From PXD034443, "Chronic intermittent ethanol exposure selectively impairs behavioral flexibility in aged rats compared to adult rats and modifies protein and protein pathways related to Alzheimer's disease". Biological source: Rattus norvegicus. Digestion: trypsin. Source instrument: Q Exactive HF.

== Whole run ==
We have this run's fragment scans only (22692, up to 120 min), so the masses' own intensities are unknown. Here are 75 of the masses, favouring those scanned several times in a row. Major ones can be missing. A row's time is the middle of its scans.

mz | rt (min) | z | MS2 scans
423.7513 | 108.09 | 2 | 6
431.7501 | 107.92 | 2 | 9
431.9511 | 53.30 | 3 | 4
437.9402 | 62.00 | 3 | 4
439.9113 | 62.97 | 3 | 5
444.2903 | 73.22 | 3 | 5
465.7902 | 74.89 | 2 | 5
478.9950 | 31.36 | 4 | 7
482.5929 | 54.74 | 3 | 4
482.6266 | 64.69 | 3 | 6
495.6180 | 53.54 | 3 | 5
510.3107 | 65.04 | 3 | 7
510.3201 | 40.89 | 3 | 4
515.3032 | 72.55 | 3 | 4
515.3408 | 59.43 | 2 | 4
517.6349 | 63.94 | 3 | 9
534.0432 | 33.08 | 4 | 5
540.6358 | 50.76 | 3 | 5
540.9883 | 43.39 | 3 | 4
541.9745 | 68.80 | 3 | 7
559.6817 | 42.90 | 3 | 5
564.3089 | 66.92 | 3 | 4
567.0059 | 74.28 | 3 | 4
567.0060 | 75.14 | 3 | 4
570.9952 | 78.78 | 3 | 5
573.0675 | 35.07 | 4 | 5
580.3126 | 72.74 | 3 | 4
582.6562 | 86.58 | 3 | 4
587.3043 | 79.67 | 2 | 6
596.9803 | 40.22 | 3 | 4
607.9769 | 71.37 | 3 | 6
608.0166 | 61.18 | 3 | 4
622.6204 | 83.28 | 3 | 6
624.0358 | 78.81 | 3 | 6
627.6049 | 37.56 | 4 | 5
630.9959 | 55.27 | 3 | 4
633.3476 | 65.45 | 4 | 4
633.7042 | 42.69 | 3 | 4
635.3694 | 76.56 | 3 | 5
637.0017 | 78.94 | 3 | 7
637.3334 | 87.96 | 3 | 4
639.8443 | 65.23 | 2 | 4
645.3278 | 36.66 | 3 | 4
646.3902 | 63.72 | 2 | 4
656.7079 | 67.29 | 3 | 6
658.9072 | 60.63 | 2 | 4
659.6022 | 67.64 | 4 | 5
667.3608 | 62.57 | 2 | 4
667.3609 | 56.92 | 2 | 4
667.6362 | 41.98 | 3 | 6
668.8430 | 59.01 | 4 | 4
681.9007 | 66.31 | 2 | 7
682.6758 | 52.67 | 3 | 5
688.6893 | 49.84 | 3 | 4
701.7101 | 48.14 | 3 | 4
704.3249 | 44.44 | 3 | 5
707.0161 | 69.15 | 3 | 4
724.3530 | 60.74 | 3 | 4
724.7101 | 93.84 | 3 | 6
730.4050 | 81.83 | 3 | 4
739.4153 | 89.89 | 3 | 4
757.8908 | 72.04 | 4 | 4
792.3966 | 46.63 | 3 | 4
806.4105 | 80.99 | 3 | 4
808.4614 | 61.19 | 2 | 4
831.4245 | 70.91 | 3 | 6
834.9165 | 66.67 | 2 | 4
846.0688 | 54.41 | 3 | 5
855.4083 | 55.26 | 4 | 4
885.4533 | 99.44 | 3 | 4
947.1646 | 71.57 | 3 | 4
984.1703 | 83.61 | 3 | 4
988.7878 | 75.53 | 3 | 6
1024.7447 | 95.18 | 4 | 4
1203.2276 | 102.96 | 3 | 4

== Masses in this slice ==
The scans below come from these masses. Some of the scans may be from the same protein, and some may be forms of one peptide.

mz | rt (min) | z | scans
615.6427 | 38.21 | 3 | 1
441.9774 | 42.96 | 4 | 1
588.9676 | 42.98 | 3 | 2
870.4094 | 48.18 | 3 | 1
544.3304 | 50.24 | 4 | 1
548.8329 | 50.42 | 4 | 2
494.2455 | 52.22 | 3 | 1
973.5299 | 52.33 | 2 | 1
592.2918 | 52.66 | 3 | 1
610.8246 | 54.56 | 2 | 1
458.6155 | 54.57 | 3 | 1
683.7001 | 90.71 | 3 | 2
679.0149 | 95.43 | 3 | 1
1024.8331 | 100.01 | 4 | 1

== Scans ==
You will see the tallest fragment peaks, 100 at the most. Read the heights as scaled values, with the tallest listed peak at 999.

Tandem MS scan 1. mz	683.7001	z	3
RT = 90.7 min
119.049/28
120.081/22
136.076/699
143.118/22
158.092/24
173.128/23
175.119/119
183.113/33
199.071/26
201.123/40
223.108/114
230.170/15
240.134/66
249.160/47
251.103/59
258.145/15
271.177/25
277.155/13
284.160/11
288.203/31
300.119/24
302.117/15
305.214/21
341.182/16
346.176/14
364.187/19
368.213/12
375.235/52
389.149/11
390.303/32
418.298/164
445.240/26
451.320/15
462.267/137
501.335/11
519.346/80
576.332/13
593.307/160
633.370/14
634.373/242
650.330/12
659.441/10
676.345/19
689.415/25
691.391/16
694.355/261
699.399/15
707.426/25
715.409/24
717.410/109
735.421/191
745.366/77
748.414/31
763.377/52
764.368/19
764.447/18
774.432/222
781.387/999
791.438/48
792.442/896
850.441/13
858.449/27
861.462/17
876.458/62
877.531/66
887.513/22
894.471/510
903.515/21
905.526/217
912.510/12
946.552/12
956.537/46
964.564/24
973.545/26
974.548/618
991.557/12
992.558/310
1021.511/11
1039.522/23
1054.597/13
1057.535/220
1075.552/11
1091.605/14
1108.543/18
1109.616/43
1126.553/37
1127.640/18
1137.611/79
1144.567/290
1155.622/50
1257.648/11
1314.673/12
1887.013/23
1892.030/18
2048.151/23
Proposed sequence: (+304.21)-ITDTGLSYLSTMSSLR 0.99
From: F-box/LRR-repeat protein 16 (Fbxl16, Q5MJ12)
Peak identities: 136.08 is imm. Y, 158.09 is y1-NH3, 173.13 is internal-LS-CO, 175.12 is y1, 183.11 is internal-LS-H2O, 201.12 is internal-LS, 223.11 is internal-SY-CO, 240.13 is internal-GLS-H2O, 249.16 is internal-YL-CO, 251.10 is internal-SY, 258.15 is internal-GLS, 271.18 is y2-NH3, 277.16 is internal-YL, 288.20 is y2, 305.21 is tag ion, 346.18 is internal-LSY-H2O, 364.19 is internal-LSY, 375.24 is y3, 390.30 is a1, 418.30 is b1, 445.24 is y4-NH3, 462.27 is y4, 501.34 is b2-H2O, 519.35 is b2, 593.31 is y5, 634.37 is b3, 676.35 is y6-H2O, 694.36 is y6, 707.43 is a4, 717.41 is b4-H2O, 735.42 is b4, 763.38 is y7-H2O, 764.37 is y7-NH3, 764.45 is a5, 774.43 is b5-H2O, 781.39 is y7, 792.44 is b5, 876.46 is y8-H2O, 877.53 is a6, 887.51 is b6-H2O, 894.47 is y8, 905.53 is b6, 964.56 is a7, 974.55 is b7-H2O, 992.56 is b7, 1039.52 is y9-H2O, 1057.54 is y9, 1126.55 is y10-H2O, 1137.61 is b8-H2O, 1144.57 is y10, 1155.62 is b8, 1257.65 is y11, 1314.67 is y12

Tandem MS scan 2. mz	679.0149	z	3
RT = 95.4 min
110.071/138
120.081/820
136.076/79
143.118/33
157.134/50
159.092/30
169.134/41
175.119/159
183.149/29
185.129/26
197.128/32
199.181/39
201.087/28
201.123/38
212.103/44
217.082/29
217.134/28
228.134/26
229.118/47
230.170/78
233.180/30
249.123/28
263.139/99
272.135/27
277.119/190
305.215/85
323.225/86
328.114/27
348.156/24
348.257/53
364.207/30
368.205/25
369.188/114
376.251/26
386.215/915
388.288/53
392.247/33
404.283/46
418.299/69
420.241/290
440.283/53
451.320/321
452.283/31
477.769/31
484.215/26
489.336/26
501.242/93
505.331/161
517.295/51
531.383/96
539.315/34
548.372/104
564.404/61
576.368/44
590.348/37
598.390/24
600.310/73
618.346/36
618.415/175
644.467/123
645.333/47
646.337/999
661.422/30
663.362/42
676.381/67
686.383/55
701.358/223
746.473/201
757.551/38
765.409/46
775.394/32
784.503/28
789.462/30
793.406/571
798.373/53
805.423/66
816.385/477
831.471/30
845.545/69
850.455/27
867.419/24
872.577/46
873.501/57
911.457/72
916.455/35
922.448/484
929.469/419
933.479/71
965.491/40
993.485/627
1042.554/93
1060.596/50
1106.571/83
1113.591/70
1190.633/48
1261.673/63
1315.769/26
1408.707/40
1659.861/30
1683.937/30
Proposed sequence: (+304.21)-DPEFEAILDTVDPNR 0.99
From: Spectrin alpha chain, non-erythrocytic 1 (Sptan1, P16086)
Peak identities: 120.08 is imm. F, 157.13 is internal-AI-CO, 175.12 is y1, 185.13 is internal-AI, 201.09 is internal-EA, 201.12 is internal-TV, 212.10 is internal-PN, 217.08 is internal-DT, 229.12 is internal-LD, 249.12 is internal-EF-CO, 272.14 is y2-NH3, 277.12 is internal-EF, 305.22 is tag ion, 348.16 is internal-FEA, 368.21 is y3-H2O, 369.19 is y3-NH3, 386.22 is y3, 392.25 is a1, 420.24 is b1, 484.22 is y4-NH3, 501.24 is y4, 517.30 is b2, 600.31 is y5, 618.35 is a3, 646.34 is b3, 701.36 is y6, 765.41 is a4, 775.39 is b4-H2O, 793.41 is b4, 798.37 is y7-H2O, 816.39 is y7, 911.46 is y8-H2O, 922.45 is b5, 929.47 is y8, 965.49 is a6, 993.49 is b6, 1042.55 is y9, 1106.57 is b7, 1113.59 is y10

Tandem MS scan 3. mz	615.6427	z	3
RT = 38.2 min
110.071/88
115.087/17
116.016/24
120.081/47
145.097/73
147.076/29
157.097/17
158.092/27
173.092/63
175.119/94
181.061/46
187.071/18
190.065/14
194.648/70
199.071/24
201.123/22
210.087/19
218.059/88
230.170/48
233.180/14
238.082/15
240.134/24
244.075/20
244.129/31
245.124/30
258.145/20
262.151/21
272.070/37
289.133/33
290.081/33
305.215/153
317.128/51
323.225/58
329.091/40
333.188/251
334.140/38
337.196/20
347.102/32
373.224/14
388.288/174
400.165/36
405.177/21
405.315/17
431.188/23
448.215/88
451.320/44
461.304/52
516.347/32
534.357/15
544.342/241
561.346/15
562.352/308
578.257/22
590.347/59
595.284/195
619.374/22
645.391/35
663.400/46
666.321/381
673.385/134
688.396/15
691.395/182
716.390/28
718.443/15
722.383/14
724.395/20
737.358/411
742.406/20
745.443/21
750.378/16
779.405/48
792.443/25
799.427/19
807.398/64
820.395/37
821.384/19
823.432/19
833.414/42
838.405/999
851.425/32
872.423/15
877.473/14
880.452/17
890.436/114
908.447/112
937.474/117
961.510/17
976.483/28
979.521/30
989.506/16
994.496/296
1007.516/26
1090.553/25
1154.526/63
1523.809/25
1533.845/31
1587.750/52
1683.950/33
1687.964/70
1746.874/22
Proposed sequence: EK(+304.21)EC(+57.02)GVTAAFDASR 0.99
From: Numb-like protein (Numbl, A1L1I3)
Peak identities: 120.08 is imm. F, 145.10 is internal-TA-CO, 157.10 is internal-GV, 158.09 is y1-NH3, 173.09 is internal-TA, 175.12 is y1, 187.07 is internal-DA, 190.07 is internal-C(+57.02)G-CO, 201.12 is internal-VT, 218.06 is internal-C(+57.02)G, 240.13 is internal-GVT-H2O, 244.13 is internal-TAA, 245.12 is y2-NH3, 258.15 is internal-GVT, 262.15 is y2, 272.07 is internal-EC(+57.02)-H2O, 290.08 is internal-EC(+57.02), 305.22 is tag ion, 317.13 is internal-C(+57.02)GV, 329.09 is internal-EC(+57.02)G-H2O, 333.19 is y3, 334.14 is internal-AFD, 337.20 is b3-H2O^2, 347.10 is internal-EC(+57.02)G, 405.18 is internal-AAFD, 431.19 is y4-NH3, 448.22 is y4, 534.36 is a2, 544.34 is b2-H2O, 562.35 is b2, 578.26 is y5-NH3, 595.28 is y5, 663.40 is a3, 666.32 is y6, 673.39 is b3-H2O, 691.40 is b3, 722.38 is internal-K(+304.21)EC(+57.02), 737.36 is y7, 779.41 is internal-K(+304.21)EC(+57.02)G, 820.40 is y8-H2O, 821.38 is y8-NH3, 823.43 is a4, 833.41 is b4-H2O, 838.41 is y8, 851.43 is b4, 880.45 is a5, 890.44 is b5-H2O, 908.45 is b5, 937.47 is y9, 976.48 is y10-H2O, 979.52 is a6, 989.51 is b6-H2O, 994.50 is y10, 1007.52 is b6, 1090.55 is b7-H2O, 1154.53 is y11

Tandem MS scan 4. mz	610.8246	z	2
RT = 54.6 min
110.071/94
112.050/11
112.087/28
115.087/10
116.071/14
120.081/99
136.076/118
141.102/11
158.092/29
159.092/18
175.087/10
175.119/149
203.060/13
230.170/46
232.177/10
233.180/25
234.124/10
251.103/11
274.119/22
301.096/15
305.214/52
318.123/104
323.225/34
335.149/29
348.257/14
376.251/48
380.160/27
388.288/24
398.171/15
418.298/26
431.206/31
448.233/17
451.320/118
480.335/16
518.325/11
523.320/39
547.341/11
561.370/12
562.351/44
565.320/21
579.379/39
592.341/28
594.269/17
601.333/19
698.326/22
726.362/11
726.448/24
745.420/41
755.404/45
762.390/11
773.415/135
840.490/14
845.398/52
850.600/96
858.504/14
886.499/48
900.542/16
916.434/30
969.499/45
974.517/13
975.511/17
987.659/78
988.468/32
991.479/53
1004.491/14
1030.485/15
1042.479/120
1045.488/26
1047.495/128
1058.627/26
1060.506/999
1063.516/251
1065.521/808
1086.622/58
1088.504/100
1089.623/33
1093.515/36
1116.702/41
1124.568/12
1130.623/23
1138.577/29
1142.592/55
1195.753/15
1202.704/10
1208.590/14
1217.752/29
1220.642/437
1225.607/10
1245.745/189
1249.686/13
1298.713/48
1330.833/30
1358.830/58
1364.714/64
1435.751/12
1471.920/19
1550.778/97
Proposed sequence: (+304.21)-AFSYIC(+57.02)R 0.98
From: Numb-like protein (Numbl, A1L1I3) (or a close relative)
Peak identities: 112.09 is imm. R-NH3, 120.08 is imm. F, 136.08 is imm. Y, 158.09 is y1-NH3, 175.12 is y1, 305.21 is tag ion, 318.12 is y2-NH3, 335.15 is y2, 348.26 is a1, 376.25 is b1, 431.21 is y3-NH3, 448.23 is y3, 523.32 is b2, 592.34 is b3-H2O, 594.27 is y4-NH3, 698.33 is y5, 745.42 is a4, 755.40 is b4-H2O, 773.42 is b4, 845.40 is y6, 858.50 is a5, 886.50 is b5, 1220.64 is parent

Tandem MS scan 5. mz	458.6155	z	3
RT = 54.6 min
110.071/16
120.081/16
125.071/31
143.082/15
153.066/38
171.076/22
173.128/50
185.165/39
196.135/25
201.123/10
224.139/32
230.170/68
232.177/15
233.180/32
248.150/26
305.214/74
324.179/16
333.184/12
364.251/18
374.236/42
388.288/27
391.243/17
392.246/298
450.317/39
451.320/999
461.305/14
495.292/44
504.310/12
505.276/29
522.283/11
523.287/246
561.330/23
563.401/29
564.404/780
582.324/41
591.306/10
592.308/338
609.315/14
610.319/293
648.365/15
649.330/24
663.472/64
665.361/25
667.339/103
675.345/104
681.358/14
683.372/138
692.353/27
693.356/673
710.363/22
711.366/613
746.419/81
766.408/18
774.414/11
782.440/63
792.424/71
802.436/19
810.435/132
Proposed sequence: (+304.21)-SMSTVLK(+304.21) 0.55; alternatively (+304.21)-SMSTVIK(+304.21) 0.40
From: Plasma membrane calcium-transporting ATPase 1 (Atp2b1, P11505) (or a close relative)
Peak identities, assuming the first: 173.13 is internal-TV-CO, 201.12 is internal-TV, 305.21 is tag ion, 364.25 is a1, 392.25 is b1, 451.32 is y1, 495.29 is a2, 505.28 is b2-H2O, 523.29 is b2, 564.40 is y2, 582.32 is a3, 592.31 is b3-H2O, 610.32 is b3, 663.47 is y3, 683.37 is a4, 693.36 is b4-H2O, 711.37 is b4, 782.44 is a5, 792.42 is b5-H2O, 810.44 is b5

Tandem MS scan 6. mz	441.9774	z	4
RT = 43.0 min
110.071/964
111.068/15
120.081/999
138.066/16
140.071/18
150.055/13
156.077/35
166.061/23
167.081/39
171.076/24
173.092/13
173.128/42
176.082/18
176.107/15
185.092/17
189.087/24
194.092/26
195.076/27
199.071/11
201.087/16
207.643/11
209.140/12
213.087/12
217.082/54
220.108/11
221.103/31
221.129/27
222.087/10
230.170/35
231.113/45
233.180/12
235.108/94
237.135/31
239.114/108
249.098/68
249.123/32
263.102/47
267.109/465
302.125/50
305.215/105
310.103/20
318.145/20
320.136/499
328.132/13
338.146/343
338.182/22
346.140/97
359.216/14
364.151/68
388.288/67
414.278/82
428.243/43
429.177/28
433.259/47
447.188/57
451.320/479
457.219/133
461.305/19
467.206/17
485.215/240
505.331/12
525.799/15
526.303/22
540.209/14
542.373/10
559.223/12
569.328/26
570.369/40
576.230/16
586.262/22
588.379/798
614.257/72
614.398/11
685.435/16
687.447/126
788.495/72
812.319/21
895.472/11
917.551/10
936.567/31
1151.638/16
Proposed sequence: HEAFETDFTVHK(+304.21) 0.99
From: Spectrin alpha chain, non-erythrocytic 1 (Sptan1, P16086)
Peak identities: 110.07 is imm. H, 120.08 is imm. F, 173.09 is internal-EA-CO, 189.09 is internal-TD-CO, 199.07 is internal-TD-H2O, 201.09 is internal-EA, 209.14 is internal-VH-CO, 217.08 is internal-TD, 221.13 is internal-FT-CO, 231.11 is internal-FT-H2O, 235.11 is internal-DF-CO, 237.14 is internal-VH, 239.11 is a2, 249.10 is b2-H2O, 249.12 is internal-FT, 263.10 is internal-DF, 267.11 is b2, 305.22 is tag ion, 320.14 is b3-H2O, 338.15 is b3, 338.18 is internal-TVH, 346.14 is internal-TDF-H2O, 364.15 is internal-TDF, 451.32 is y1, 457.22 is a4, 467.21 is b4-H2O, 485.22 is b4, 525.80 is y6^2, 570.37 is y2-H2O, 586.26 is a5, 588.38 is y2, 614.26 is b5, 687.45 is y3, 788.50 is y4, 812.32 is b7-H2O, 917.55 is y5-H2O, 1151.64 is y7

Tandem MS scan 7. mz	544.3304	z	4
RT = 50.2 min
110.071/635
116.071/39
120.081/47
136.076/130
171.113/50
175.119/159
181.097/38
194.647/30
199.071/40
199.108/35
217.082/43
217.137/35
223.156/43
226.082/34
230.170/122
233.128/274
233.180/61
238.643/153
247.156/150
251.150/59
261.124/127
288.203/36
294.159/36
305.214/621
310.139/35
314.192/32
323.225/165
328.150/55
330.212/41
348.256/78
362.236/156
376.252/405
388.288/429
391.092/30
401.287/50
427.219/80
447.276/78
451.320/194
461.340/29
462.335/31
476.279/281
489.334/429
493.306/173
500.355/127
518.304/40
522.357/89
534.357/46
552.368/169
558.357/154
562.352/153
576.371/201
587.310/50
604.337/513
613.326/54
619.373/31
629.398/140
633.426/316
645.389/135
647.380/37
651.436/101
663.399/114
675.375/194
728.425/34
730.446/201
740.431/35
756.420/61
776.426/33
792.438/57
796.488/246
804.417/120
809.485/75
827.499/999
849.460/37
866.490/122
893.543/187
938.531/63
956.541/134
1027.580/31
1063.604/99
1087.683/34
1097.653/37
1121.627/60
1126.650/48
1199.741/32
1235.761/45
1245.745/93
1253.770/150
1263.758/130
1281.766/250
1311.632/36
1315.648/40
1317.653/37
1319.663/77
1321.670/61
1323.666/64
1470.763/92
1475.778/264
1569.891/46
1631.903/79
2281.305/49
Proposed sequence: no confident match

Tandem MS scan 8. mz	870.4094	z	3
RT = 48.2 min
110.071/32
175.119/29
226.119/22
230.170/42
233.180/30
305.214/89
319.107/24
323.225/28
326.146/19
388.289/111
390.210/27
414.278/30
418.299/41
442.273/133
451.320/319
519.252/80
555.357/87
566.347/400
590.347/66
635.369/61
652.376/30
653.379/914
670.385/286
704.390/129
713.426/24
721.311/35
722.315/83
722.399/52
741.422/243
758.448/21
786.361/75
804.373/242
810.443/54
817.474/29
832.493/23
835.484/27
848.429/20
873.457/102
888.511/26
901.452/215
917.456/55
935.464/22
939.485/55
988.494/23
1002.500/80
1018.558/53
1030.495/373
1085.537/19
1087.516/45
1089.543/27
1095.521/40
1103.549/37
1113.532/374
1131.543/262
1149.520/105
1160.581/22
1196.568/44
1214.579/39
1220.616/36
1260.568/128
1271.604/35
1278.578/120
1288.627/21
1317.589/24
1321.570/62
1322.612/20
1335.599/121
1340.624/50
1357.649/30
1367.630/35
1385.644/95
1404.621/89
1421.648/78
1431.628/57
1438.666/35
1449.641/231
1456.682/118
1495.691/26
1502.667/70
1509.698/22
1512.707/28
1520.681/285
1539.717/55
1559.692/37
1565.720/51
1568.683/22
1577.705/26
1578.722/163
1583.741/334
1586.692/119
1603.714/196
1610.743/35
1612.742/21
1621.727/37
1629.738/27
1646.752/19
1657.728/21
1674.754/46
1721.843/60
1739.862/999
Proposed sequence: (+304.21)-HLDAC(+57.02)ETM(+15.99)GNATAIC(+47.98)SDK(+304.21) 0.90
From: Plasma membrane calcium-transporting ATPase 1 (Atp2b1, P11505) (or a close relative)
Peak identities: 110.07 is imm. H, 305.21 is tag ion, 319.11 is internal-M(+15.99)GN, 414.28 is a1, 442.27 is b1, 451.32 is y1, 555.36 is b2, 566.35 is y2, 635.37 is y3-H2O, 652.38 is b3-H2O, 653.38 is y3, 670.39 is b3, 713.43 is a4, 741.42 is b4, 786.36 is y4-H2O, 804.37 is y4, 873.46 is a5, 901.45 is b5, 917.46 is y5, 988.49 is y6, 1002.50 is a6, 1030.50 is b6, 1089.54 is y7, 1103.55 is a7, 1113.53 is b7-H2O, 1131.54 is b7, 1160.58 is y8, 1214.58 is b8-CH4SO, 1260.57 is b8-H2O, 1271.60 is b9-CH4SO, 1278.58 is b8, 1317.59 is b9-H2O, 1335.60 is b9, 1385.64 is b10-CH4SO, 1421.65 is a10, 1431.63 is b10-H2O, 1449.64 is b10, 1456.68 is b11-CH4SO, 1502.67 is b11-H2O, 1520.68 is b11, 1603.71 is b12-H2O, 1621.73 is b12, 1674.75 is b13-H2O

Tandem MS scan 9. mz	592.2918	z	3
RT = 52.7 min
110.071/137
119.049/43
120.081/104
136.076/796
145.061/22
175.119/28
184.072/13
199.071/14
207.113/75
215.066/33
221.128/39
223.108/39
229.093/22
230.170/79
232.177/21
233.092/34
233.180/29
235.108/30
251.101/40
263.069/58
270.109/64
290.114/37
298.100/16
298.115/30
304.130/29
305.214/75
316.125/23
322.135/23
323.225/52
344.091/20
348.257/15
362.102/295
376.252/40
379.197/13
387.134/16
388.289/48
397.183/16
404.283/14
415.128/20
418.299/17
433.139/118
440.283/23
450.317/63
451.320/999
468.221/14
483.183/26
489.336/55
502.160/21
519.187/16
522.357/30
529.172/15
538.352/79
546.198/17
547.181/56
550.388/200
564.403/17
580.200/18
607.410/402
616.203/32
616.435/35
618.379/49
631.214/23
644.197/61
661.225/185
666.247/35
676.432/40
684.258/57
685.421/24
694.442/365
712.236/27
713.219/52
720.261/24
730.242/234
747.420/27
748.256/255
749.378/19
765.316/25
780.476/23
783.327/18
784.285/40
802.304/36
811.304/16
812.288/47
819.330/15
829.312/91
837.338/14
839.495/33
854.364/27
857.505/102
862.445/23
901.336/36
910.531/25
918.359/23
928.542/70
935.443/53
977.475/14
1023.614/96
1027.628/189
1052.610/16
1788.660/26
Proposed sequence: (+42.01)-GDM(+15.99)ANNSVAYSGVK(+304.21) 0.99
From: Plasma membrane calcium-transporting ATPase 1 (Atp2b1, P11505)
Peak identities: 136.08 is imm. Y, 145.06 is internal-SG, 207.11 is internal-AY-CO, 215.07 is b2, 223.11 is internal-YS-CO, 229.09 is internal-NN, 233.09 is internal-YS-H2O, 235.11 is internal-AY, 251.10 is internal-YS, 263.07 is internal-DM(+15.99), 298.12 is internal-NNS-H2O, 305.21 is tag ion, 316.13 is internal-NNS, 344.09 is b3-H2O, 362.10 is b3, 415.13 is b4-H2O, 433.14 is b4, 451.32 is y1, 483.18 is b5-CH4SO, 519.19 is a5, 529.17 is b5-H2O, 547.18 is b5, 550.39 is y2, 607.41 is y3, 644.20 is b6-NH3, 661.23 is b6, 676.43 is y4-H2O, 684.26 is b7-CH4SO, 694.44 is y4, 720.26 is a7, 730.24 is b7-H2O, 748.26 is b7, 783.33 is b8-CH4SO, 829.31 is b8-H2O, 839.50 is y5-H2O, 854.36 is b9-CH4SO, 857.51 is y5, 901.34 is b9-NH3, 910.53 is y6-H2O, 918.36 is b9, 928.54 is y6

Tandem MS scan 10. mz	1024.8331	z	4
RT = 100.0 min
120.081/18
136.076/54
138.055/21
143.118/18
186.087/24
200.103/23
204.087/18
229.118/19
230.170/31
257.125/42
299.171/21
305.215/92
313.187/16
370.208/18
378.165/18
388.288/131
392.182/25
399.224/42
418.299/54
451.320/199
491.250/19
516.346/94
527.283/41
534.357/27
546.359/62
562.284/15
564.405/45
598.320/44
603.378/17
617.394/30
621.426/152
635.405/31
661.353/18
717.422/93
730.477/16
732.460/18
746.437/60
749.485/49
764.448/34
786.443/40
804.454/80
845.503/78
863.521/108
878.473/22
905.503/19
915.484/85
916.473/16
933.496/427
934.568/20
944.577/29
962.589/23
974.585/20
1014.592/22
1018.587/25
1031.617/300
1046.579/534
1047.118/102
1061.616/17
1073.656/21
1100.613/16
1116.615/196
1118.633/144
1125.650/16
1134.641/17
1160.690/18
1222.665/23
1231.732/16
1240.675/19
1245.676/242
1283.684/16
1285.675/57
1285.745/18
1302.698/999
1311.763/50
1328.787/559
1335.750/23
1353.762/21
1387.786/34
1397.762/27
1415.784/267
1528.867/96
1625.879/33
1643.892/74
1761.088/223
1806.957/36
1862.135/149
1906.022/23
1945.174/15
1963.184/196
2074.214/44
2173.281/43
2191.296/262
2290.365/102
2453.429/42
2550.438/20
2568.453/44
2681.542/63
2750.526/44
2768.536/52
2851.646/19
Proposed sequence: (+304.21)-LQGNSEIAQGILDYVVETTK(+304.21)PISPANQGIK(+304.21) 0.99
From: Krev interaction trapped protein 1 (Krit1, A6K277)
Peak identities: 136.08 is imm. Y, 186.09 is internal-QG, 200.10 is internal-AQ, 229.12 is internal-LD, 257.13 is internal-AQG, 299.17 is internal-QGI, 305.22 is tag ion, 313.19 is internal-IAQ, 370.21 is internal-IAQG, 378.17 is internal-DYV, 392.18 is internal-LDY, 399.22 is internal-GILD, 418.30 is b1, 451.32 is y1, 491.25 is internal-LDYV, 516.35 is internal-TK(+304.21)-H2O, 534.36 is internal-TK(+304.21), 546.36 is b2, 564.41 is y2, 603.38 is b3, 617.39 is internal-TTK(+304.21)-H2O, 621.43 is y3, 635.41 is internal-TTK(+304.21), 717.42 is b4, 730.48 is internal-K(+304.21)PIS, 732.46 is y4-NH3, 749.49 is y4, 764.45 is internal-ETTK(+304.21), 786.44 is b5-H2O, 804.45 is b5, 863.52 is y5, 905.50 is a6, 915.48 is b6-H2O, 916.47 is b6-NH3, 933.50 is b6, 934.57 is y6, 1014.59 is y7-NH3, 1018.59 is a7, 1031.62 is y7, 1046.58 is b7, 1231.73 is y9, 1245.68 is b9, 1285.68 is b10-NH3, 1302.70 is b10, 1311.76 is y10-NH3, 1328.79 is y10, 1387.79 is a11, 1397.76 is b11-H2O, 1415.78 is b11, 1528.87 is b12, 1625.88 is b13-H2O, 1643.89 is b13, 1761.09 is y11, 1806.96 is b14, 1862.14 is y12, 1906.02 is b15, 1945.17 is y13-H2O, 1963.18 is y13, 2074.21 is y14-H2O, 2173.28 is y15-H2O, 2191.30 is y15, 2290.37 is y16, 2453.43 is y17, 2550.44 is y18-H2O, 2568.45 is y18, 2681.54 is y19, 2750.53 is b20-H2O, 2768.54 is b20, 2851.65 is y21

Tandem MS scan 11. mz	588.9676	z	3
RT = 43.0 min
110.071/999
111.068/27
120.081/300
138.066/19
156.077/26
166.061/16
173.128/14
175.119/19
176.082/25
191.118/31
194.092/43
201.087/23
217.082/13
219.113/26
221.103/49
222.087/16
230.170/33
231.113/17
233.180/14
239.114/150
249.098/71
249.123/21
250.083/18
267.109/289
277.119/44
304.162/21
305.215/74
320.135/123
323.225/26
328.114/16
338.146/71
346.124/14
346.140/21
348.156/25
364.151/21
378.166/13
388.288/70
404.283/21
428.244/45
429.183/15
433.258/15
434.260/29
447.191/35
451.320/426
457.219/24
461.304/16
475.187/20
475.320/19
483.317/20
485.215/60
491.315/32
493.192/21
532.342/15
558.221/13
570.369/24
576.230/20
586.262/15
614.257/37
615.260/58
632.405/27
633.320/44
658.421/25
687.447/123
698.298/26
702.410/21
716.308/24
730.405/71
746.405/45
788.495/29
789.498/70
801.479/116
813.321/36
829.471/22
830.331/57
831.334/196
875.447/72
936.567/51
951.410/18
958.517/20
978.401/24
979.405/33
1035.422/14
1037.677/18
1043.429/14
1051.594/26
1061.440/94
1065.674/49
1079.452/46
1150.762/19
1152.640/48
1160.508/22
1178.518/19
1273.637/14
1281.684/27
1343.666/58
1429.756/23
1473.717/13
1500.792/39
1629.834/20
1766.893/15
Same neutral mass as scan 6, in a different charge state and at about the same time. Shared peaks include that scan's b2, b3, b4, b5, y1, y3 and y4.
Proposed sequence: HEAFETDFTVHK(+304.21) 0.99
From: Spectrin alpha chain, non-erythrocytic 1 (Sptan1, P16086)
Peak identities: 110.07 is imm. H, 120.08 is imm. F, 191.12 is internal-AF-CO, 201.09 is internal-EA, 217.08 is internal-TD, 219.11 is internal-AF, 231.11 is internal-FT-H2O, 239.11 is a2, 249.10 is b2-H2O, 249.12 is internal-FT, 267.11 is b2, 277.12 is internal-FE, 305.22 is tag ion, 320.14 is b3-H2O, 328.11 is internal-ETD-H2O, 338.15 is b3, 346.12 is internal-ETD, 346.14 is internal-TDF-H2O, 348.16 is internal-EAF, 364.15 is internal-TDF, 378.17 is internal-FET, 451.32 is y1, 457.22 is a4, 485.22 is b4, 493.19 is internal-FETD, 570.37 is y2-H2O, 586.26 is a5, 614.26 is b5, 687.45 is y3, 788.50 is y4, 830.33 is b7

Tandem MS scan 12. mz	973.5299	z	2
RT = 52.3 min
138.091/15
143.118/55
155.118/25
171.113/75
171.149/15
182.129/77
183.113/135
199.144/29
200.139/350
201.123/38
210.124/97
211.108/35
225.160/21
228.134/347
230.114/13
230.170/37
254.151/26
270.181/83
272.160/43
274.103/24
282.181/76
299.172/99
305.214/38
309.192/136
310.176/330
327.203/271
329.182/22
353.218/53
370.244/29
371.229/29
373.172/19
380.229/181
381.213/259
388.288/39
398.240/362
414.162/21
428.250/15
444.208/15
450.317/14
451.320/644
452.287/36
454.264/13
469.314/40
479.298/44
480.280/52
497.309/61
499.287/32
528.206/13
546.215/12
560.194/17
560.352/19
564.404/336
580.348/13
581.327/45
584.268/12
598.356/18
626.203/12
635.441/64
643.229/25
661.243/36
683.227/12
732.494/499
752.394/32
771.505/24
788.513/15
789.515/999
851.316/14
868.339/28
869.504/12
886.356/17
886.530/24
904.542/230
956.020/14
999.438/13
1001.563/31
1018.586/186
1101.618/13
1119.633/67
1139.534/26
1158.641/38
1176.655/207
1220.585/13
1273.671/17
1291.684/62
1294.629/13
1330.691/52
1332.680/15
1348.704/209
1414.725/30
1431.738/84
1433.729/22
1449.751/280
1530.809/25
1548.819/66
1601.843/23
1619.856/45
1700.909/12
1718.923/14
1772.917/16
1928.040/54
Proposed sequence: QVVAVTGDGTNDGPALK(+304.21) 0.99
From: Plasma membrane calcium-transporting ATPase 1 (Atp2b1, P11505) (or a close relative)
Peak identities: 143.12 is internal-VA-CO, 171.11 is internal-VA, 171.15 is internal-VV-CO, 183.11 is internal-VT-H2O, 199.14 is internal-VV, 200.14 is a2, 201.12 is internal-VT, 210.12 is b2-H2O, 211.11 is b2-NH3, 228.13 is b2, 254.15 is internal-AVT-H2O, 270.18 is internal-VVA, 272.16 is internal-AVT, 274.10 is internal-TGD, 282.18 is internal-PAL, 305.21 is tag ion, 309.19 is b3-H2O, 310.18 is b3-NH3, 327.20 is b3, 329.18 is internal-AVTG, 370.24 is a4, 371.23 is internal-VAVT, 373.17 is internal-VTGD, 380.23 is b4-H2O, 381.21 is b4-NH3, 398.24 is b4, 451.32 is y1, 469.31 is a5, 479.30 is b5-H2O, 480.28 is b5-NH3, 497.31 is b5, 564.40 is y2, 580.35 is b6-H2O, 581.33 is b6-NH3, 598.36 is b6, 635.44 is y3, 732.49 is y4, 752.39 is b8-H2O, 789.52 is y5, 886.53 is y6-H2O, 904.54 is y6, 1001.56 is y7-NH3, 1018.59 is y7, 1101.62 is y8-H2O, 1119.63 is y8, 1139.53 is b12-H2O, 1158.64 is y9-H2O, 1176.66 is y9, 1273.67 is y10-H2O, 1291.68 is y10, 1330.69 is y11-H2O, 1348.70 is y11, 1431.74 is y12-H2O, 1449.75 is y12, 1530.81 is y13-H2O, 1548.82 is y13, 1601.84 is y14-H2O, 1619.86 is y14, 1700.91 is y15-H2O, 1718.92 is y15

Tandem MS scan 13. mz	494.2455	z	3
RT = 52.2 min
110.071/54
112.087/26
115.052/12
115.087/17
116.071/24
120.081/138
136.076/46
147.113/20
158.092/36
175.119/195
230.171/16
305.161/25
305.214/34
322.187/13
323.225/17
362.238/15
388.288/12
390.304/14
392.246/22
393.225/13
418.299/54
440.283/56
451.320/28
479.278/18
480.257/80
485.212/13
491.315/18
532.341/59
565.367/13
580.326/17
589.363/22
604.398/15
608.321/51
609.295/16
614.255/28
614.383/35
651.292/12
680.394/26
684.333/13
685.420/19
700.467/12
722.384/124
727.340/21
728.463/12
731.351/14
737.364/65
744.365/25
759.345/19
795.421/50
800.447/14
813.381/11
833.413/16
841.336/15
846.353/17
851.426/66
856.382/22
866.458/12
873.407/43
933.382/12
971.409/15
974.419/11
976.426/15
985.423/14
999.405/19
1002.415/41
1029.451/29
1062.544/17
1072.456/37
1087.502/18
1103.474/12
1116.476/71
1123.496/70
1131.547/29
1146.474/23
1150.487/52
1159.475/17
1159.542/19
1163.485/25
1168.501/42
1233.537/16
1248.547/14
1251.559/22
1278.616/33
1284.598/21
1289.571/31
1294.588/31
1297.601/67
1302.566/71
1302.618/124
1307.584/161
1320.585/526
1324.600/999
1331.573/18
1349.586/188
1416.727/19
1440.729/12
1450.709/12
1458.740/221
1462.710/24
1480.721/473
Proposed sequence: (+304.21)-SSEEIESAFR with a sodium ion in place of a proton (+21.982 Da); the site is not settled 0.90
From: Spectrin alpha chain, non-erythrocytic 1 (Sptan1, P16086)
Peak identities: 112.09 is imm. R-NH3, 120.08 is imm. F, 158.09 is y1-NH3, 175.12 is y1, 305.16 is y2-NH3, 305.21 is tag ion, 322.19 is y2, 392.25 is b1, 393.23 is y3, 479.28 is b2, 480.26 is y4, 580.33 is a3, 608.32 is b3, 609.30 is y5, 722.38 is y6, 731.35 is a4, 759.35 is b4, 856.38 is y7-NH3, 873.41 is y7, 985.42 is y8-NH3, 1072.46 is y9-NH3, 1131.55 is a8, 1159.54 is b8, 1480.72 is parent

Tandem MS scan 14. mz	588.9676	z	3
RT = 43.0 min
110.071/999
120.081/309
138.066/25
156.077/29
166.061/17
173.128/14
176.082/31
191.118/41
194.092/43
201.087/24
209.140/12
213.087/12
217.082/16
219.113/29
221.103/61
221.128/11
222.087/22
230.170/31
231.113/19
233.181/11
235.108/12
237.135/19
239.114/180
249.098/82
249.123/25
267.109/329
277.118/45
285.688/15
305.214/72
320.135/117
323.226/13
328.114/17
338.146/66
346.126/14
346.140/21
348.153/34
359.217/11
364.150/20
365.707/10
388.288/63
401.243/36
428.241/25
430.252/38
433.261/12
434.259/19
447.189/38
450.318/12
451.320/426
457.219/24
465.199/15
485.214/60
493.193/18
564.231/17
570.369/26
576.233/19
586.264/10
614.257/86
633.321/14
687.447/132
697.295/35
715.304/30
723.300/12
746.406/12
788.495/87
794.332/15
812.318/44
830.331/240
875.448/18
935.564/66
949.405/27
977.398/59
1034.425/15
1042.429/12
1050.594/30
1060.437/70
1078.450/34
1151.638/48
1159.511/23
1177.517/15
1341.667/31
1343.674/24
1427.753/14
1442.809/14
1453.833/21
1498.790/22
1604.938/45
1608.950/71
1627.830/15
Same precursor as scan 11 and at about the same time. Recurring here: that scan's b2, b3, b4, b5, b7, y1, y3 and y4.
Proposed sequence: HEAFETDFTVHK(+304.21) 0.99
From: Spectrin alpha chain, non-erythrocytic 1 (Sptan1, P16086)
Peak identities: 110.07 is imm. H, 120.08 is imm. F, 191.12 is internal-AF-CO, 201.09 is internal-EA, 209.14 is internal-VH-CO, 217.08 is internal-TD, 219.11 is internal-AF, 221.13 is internal-FT-CO, 231.11 is internal-FT-H2O, 237.14 is internal-VH, 239.11 is a2, 249.10 is b2-H2O, 249.12 is internal-FT, 267.11 is b2, 277.12 is internal-FE, 305.21 is tag ion, 320.14 is b3-H2O, 328.11 is internal-ETD-H2O, 338.15 is b3, 346.13 is internal-ETD, 346.14 is internal-TDF-H2O, 348.15 is internal-EAF, 364.15 is internal-TDF, 451.32 is y1, 457.22 is a4, 465.20 is internal-TDFT, 485.21 is b4, 493.19 is internal-FETD, 570.37 is y2-H2O, 586.26 is a5, 614.26 is b5, 687.45 is y3, 697.30 is b6-H2O, 715.30 is b6, 788.50 is y4, 812.32 is b7-H2O, 830.33 is b7, 935.56 is y5, 949.41 is a8, 977.40 is b8, 1050.59 is y6, 1060.44 is b9-H2O, 1078.45 is b9, 1151.64 is y7, 1159.51 is b10-H2O, 1177.52 is b10, 1427.75 is y9, 1498.79 is y10, 1627.83 is y11

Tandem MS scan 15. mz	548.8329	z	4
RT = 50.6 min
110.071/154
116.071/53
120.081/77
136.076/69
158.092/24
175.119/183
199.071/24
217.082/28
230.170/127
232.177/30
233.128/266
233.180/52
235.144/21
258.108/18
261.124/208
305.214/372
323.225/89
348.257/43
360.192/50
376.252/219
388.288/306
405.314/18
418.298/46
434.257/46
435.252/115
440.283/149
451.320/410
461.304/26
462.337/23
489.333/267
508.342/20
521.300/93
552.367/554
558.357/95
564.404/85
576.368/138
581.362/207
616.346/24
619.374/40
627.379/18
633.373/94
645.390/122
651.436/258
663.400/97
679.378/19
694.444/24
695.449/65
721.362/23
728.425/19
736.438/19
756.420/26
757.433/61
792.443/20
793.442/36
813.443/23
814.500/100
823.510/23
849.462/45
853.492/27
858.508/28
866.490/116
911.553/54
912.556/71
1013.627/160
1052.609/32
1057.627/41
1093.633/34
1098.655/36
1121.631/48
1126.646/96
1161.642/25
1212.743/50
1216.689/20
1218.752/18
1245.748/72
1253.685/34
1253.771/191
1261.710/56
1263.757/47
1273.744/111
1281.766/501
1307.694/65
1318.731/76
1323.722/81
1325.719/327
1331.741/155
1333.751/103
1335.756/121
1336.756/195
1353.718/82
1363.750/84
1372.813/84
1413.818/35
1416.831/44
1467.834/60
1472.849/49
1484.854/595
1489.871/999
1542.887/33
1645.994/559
Proposed sequence: (+304.21)-ALSSEGK(+304.21)PYVTK(+304.21) 0.99
From: Spectrin alpha chain, non-erythrocytic 1 (Sptan1, P16086)
Peak identities: 136.08 is imm. Y, 305.21 is tag ion, 348.26 is a1, 360.19 is internal-PYV, 376.25 is b1, 451.32 is y1, 489.33 is b2, 552.37 is y2, 558.36 is b3-H2O, 576.37 is b3, 619.37 is internal-EGK(+304.21), 645.39 is b4-H2O, 651.44 is y3, 663.40 is b4, 792.44 is b5, 814.50 is y4, 849.46 is b6, 911.55 is y5, 1253.77 is a7, 1263.76 is b7-H2O, 1281.77 is b7

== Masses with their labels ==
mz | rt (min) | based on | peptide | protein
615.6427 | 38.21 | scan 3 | EK(+304.21)EC(+57.02)GVTAAFDASR | Numbl
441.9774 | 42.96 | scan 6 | HEAFETDFTVHK(+304.21) | Sptan1
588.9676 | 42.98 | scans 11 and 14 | HEAFETDFTVHK(+304.21) | Sptan1
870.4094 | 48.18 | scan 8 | (+304.21)-HLDAC(+57.02)ETM(+15.99)GNATAIC(+47.98)SDK(+304.21) | Atp2b1 (or a close relative)
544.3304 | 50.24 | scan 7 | unlabelled | -
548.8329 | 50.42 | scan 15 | (+304.21)-ALSSEGK(+304.21)PYVTK(+304.21) | Sptan1
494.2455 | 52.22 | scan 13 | (+304.21)-SSEEIESAFR with a sodium ion in place of a proton (+21.982 Da) (unlocalised) | Sptan1
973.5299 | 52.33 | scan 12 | QVVAVTGDGTNDGPALK(+304.21) | Atp2b1 (or a close relative)
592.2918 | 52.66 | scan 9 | (+42.01)-GDM(+15.99)ANNSVAYSGVK(+304.21) | Atp2b1
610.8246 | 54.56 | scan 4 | (+304.21)-AFSYIC(+57.02)R | Numbl (or a close relative)
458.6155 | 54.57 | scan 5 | (+304.21)-SMSTVLK(+304.21) (I or L uncertain) | Atp2b1 (or a close relative)
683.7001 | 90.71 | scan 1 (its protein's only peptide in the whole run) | (+304.21)-ITDTGLSYLSTMSSLR | Fbxl16 (rests on one peptide)
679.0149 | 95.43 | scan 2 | (+304.21)-DPEFEAILDTVDPNR | Sptan1
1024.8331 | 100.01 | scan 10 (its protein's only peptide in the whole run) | (+304.21)-LQGNSEIAQGILDYVVETTK(+304.21)PISPANQGIK(+304.21) | Krit1 (rests on one peptide)

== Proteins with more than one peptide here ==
- Scans 2, 6, 11, 13, 14 and 15: 4 peptides of Spectrin alpha chain, non-erythrocytic 1 (Sptan1, P16086). These scans cover residues 1912-1923, 2368-2382 and 2405-2426 of its 2472 residues.
- Scans 3 and 4: 2 peptides of Numb-like protein (Numbl, A1L1I3). These scans cover residues 156-162 and 203-216 of its 614 residues. 1 of the peptides could also come from a close relative.
- Scans 5, 8, 9 and 12: 4 peptides of Plasma membrane calcium-transporting ATPase 1 (Atp2b1, P11505). These scans cover residues 2-15, 459-476, 584-590 and 790-806 of its 1220 residues. 3 of the peptides could also come from a close relative.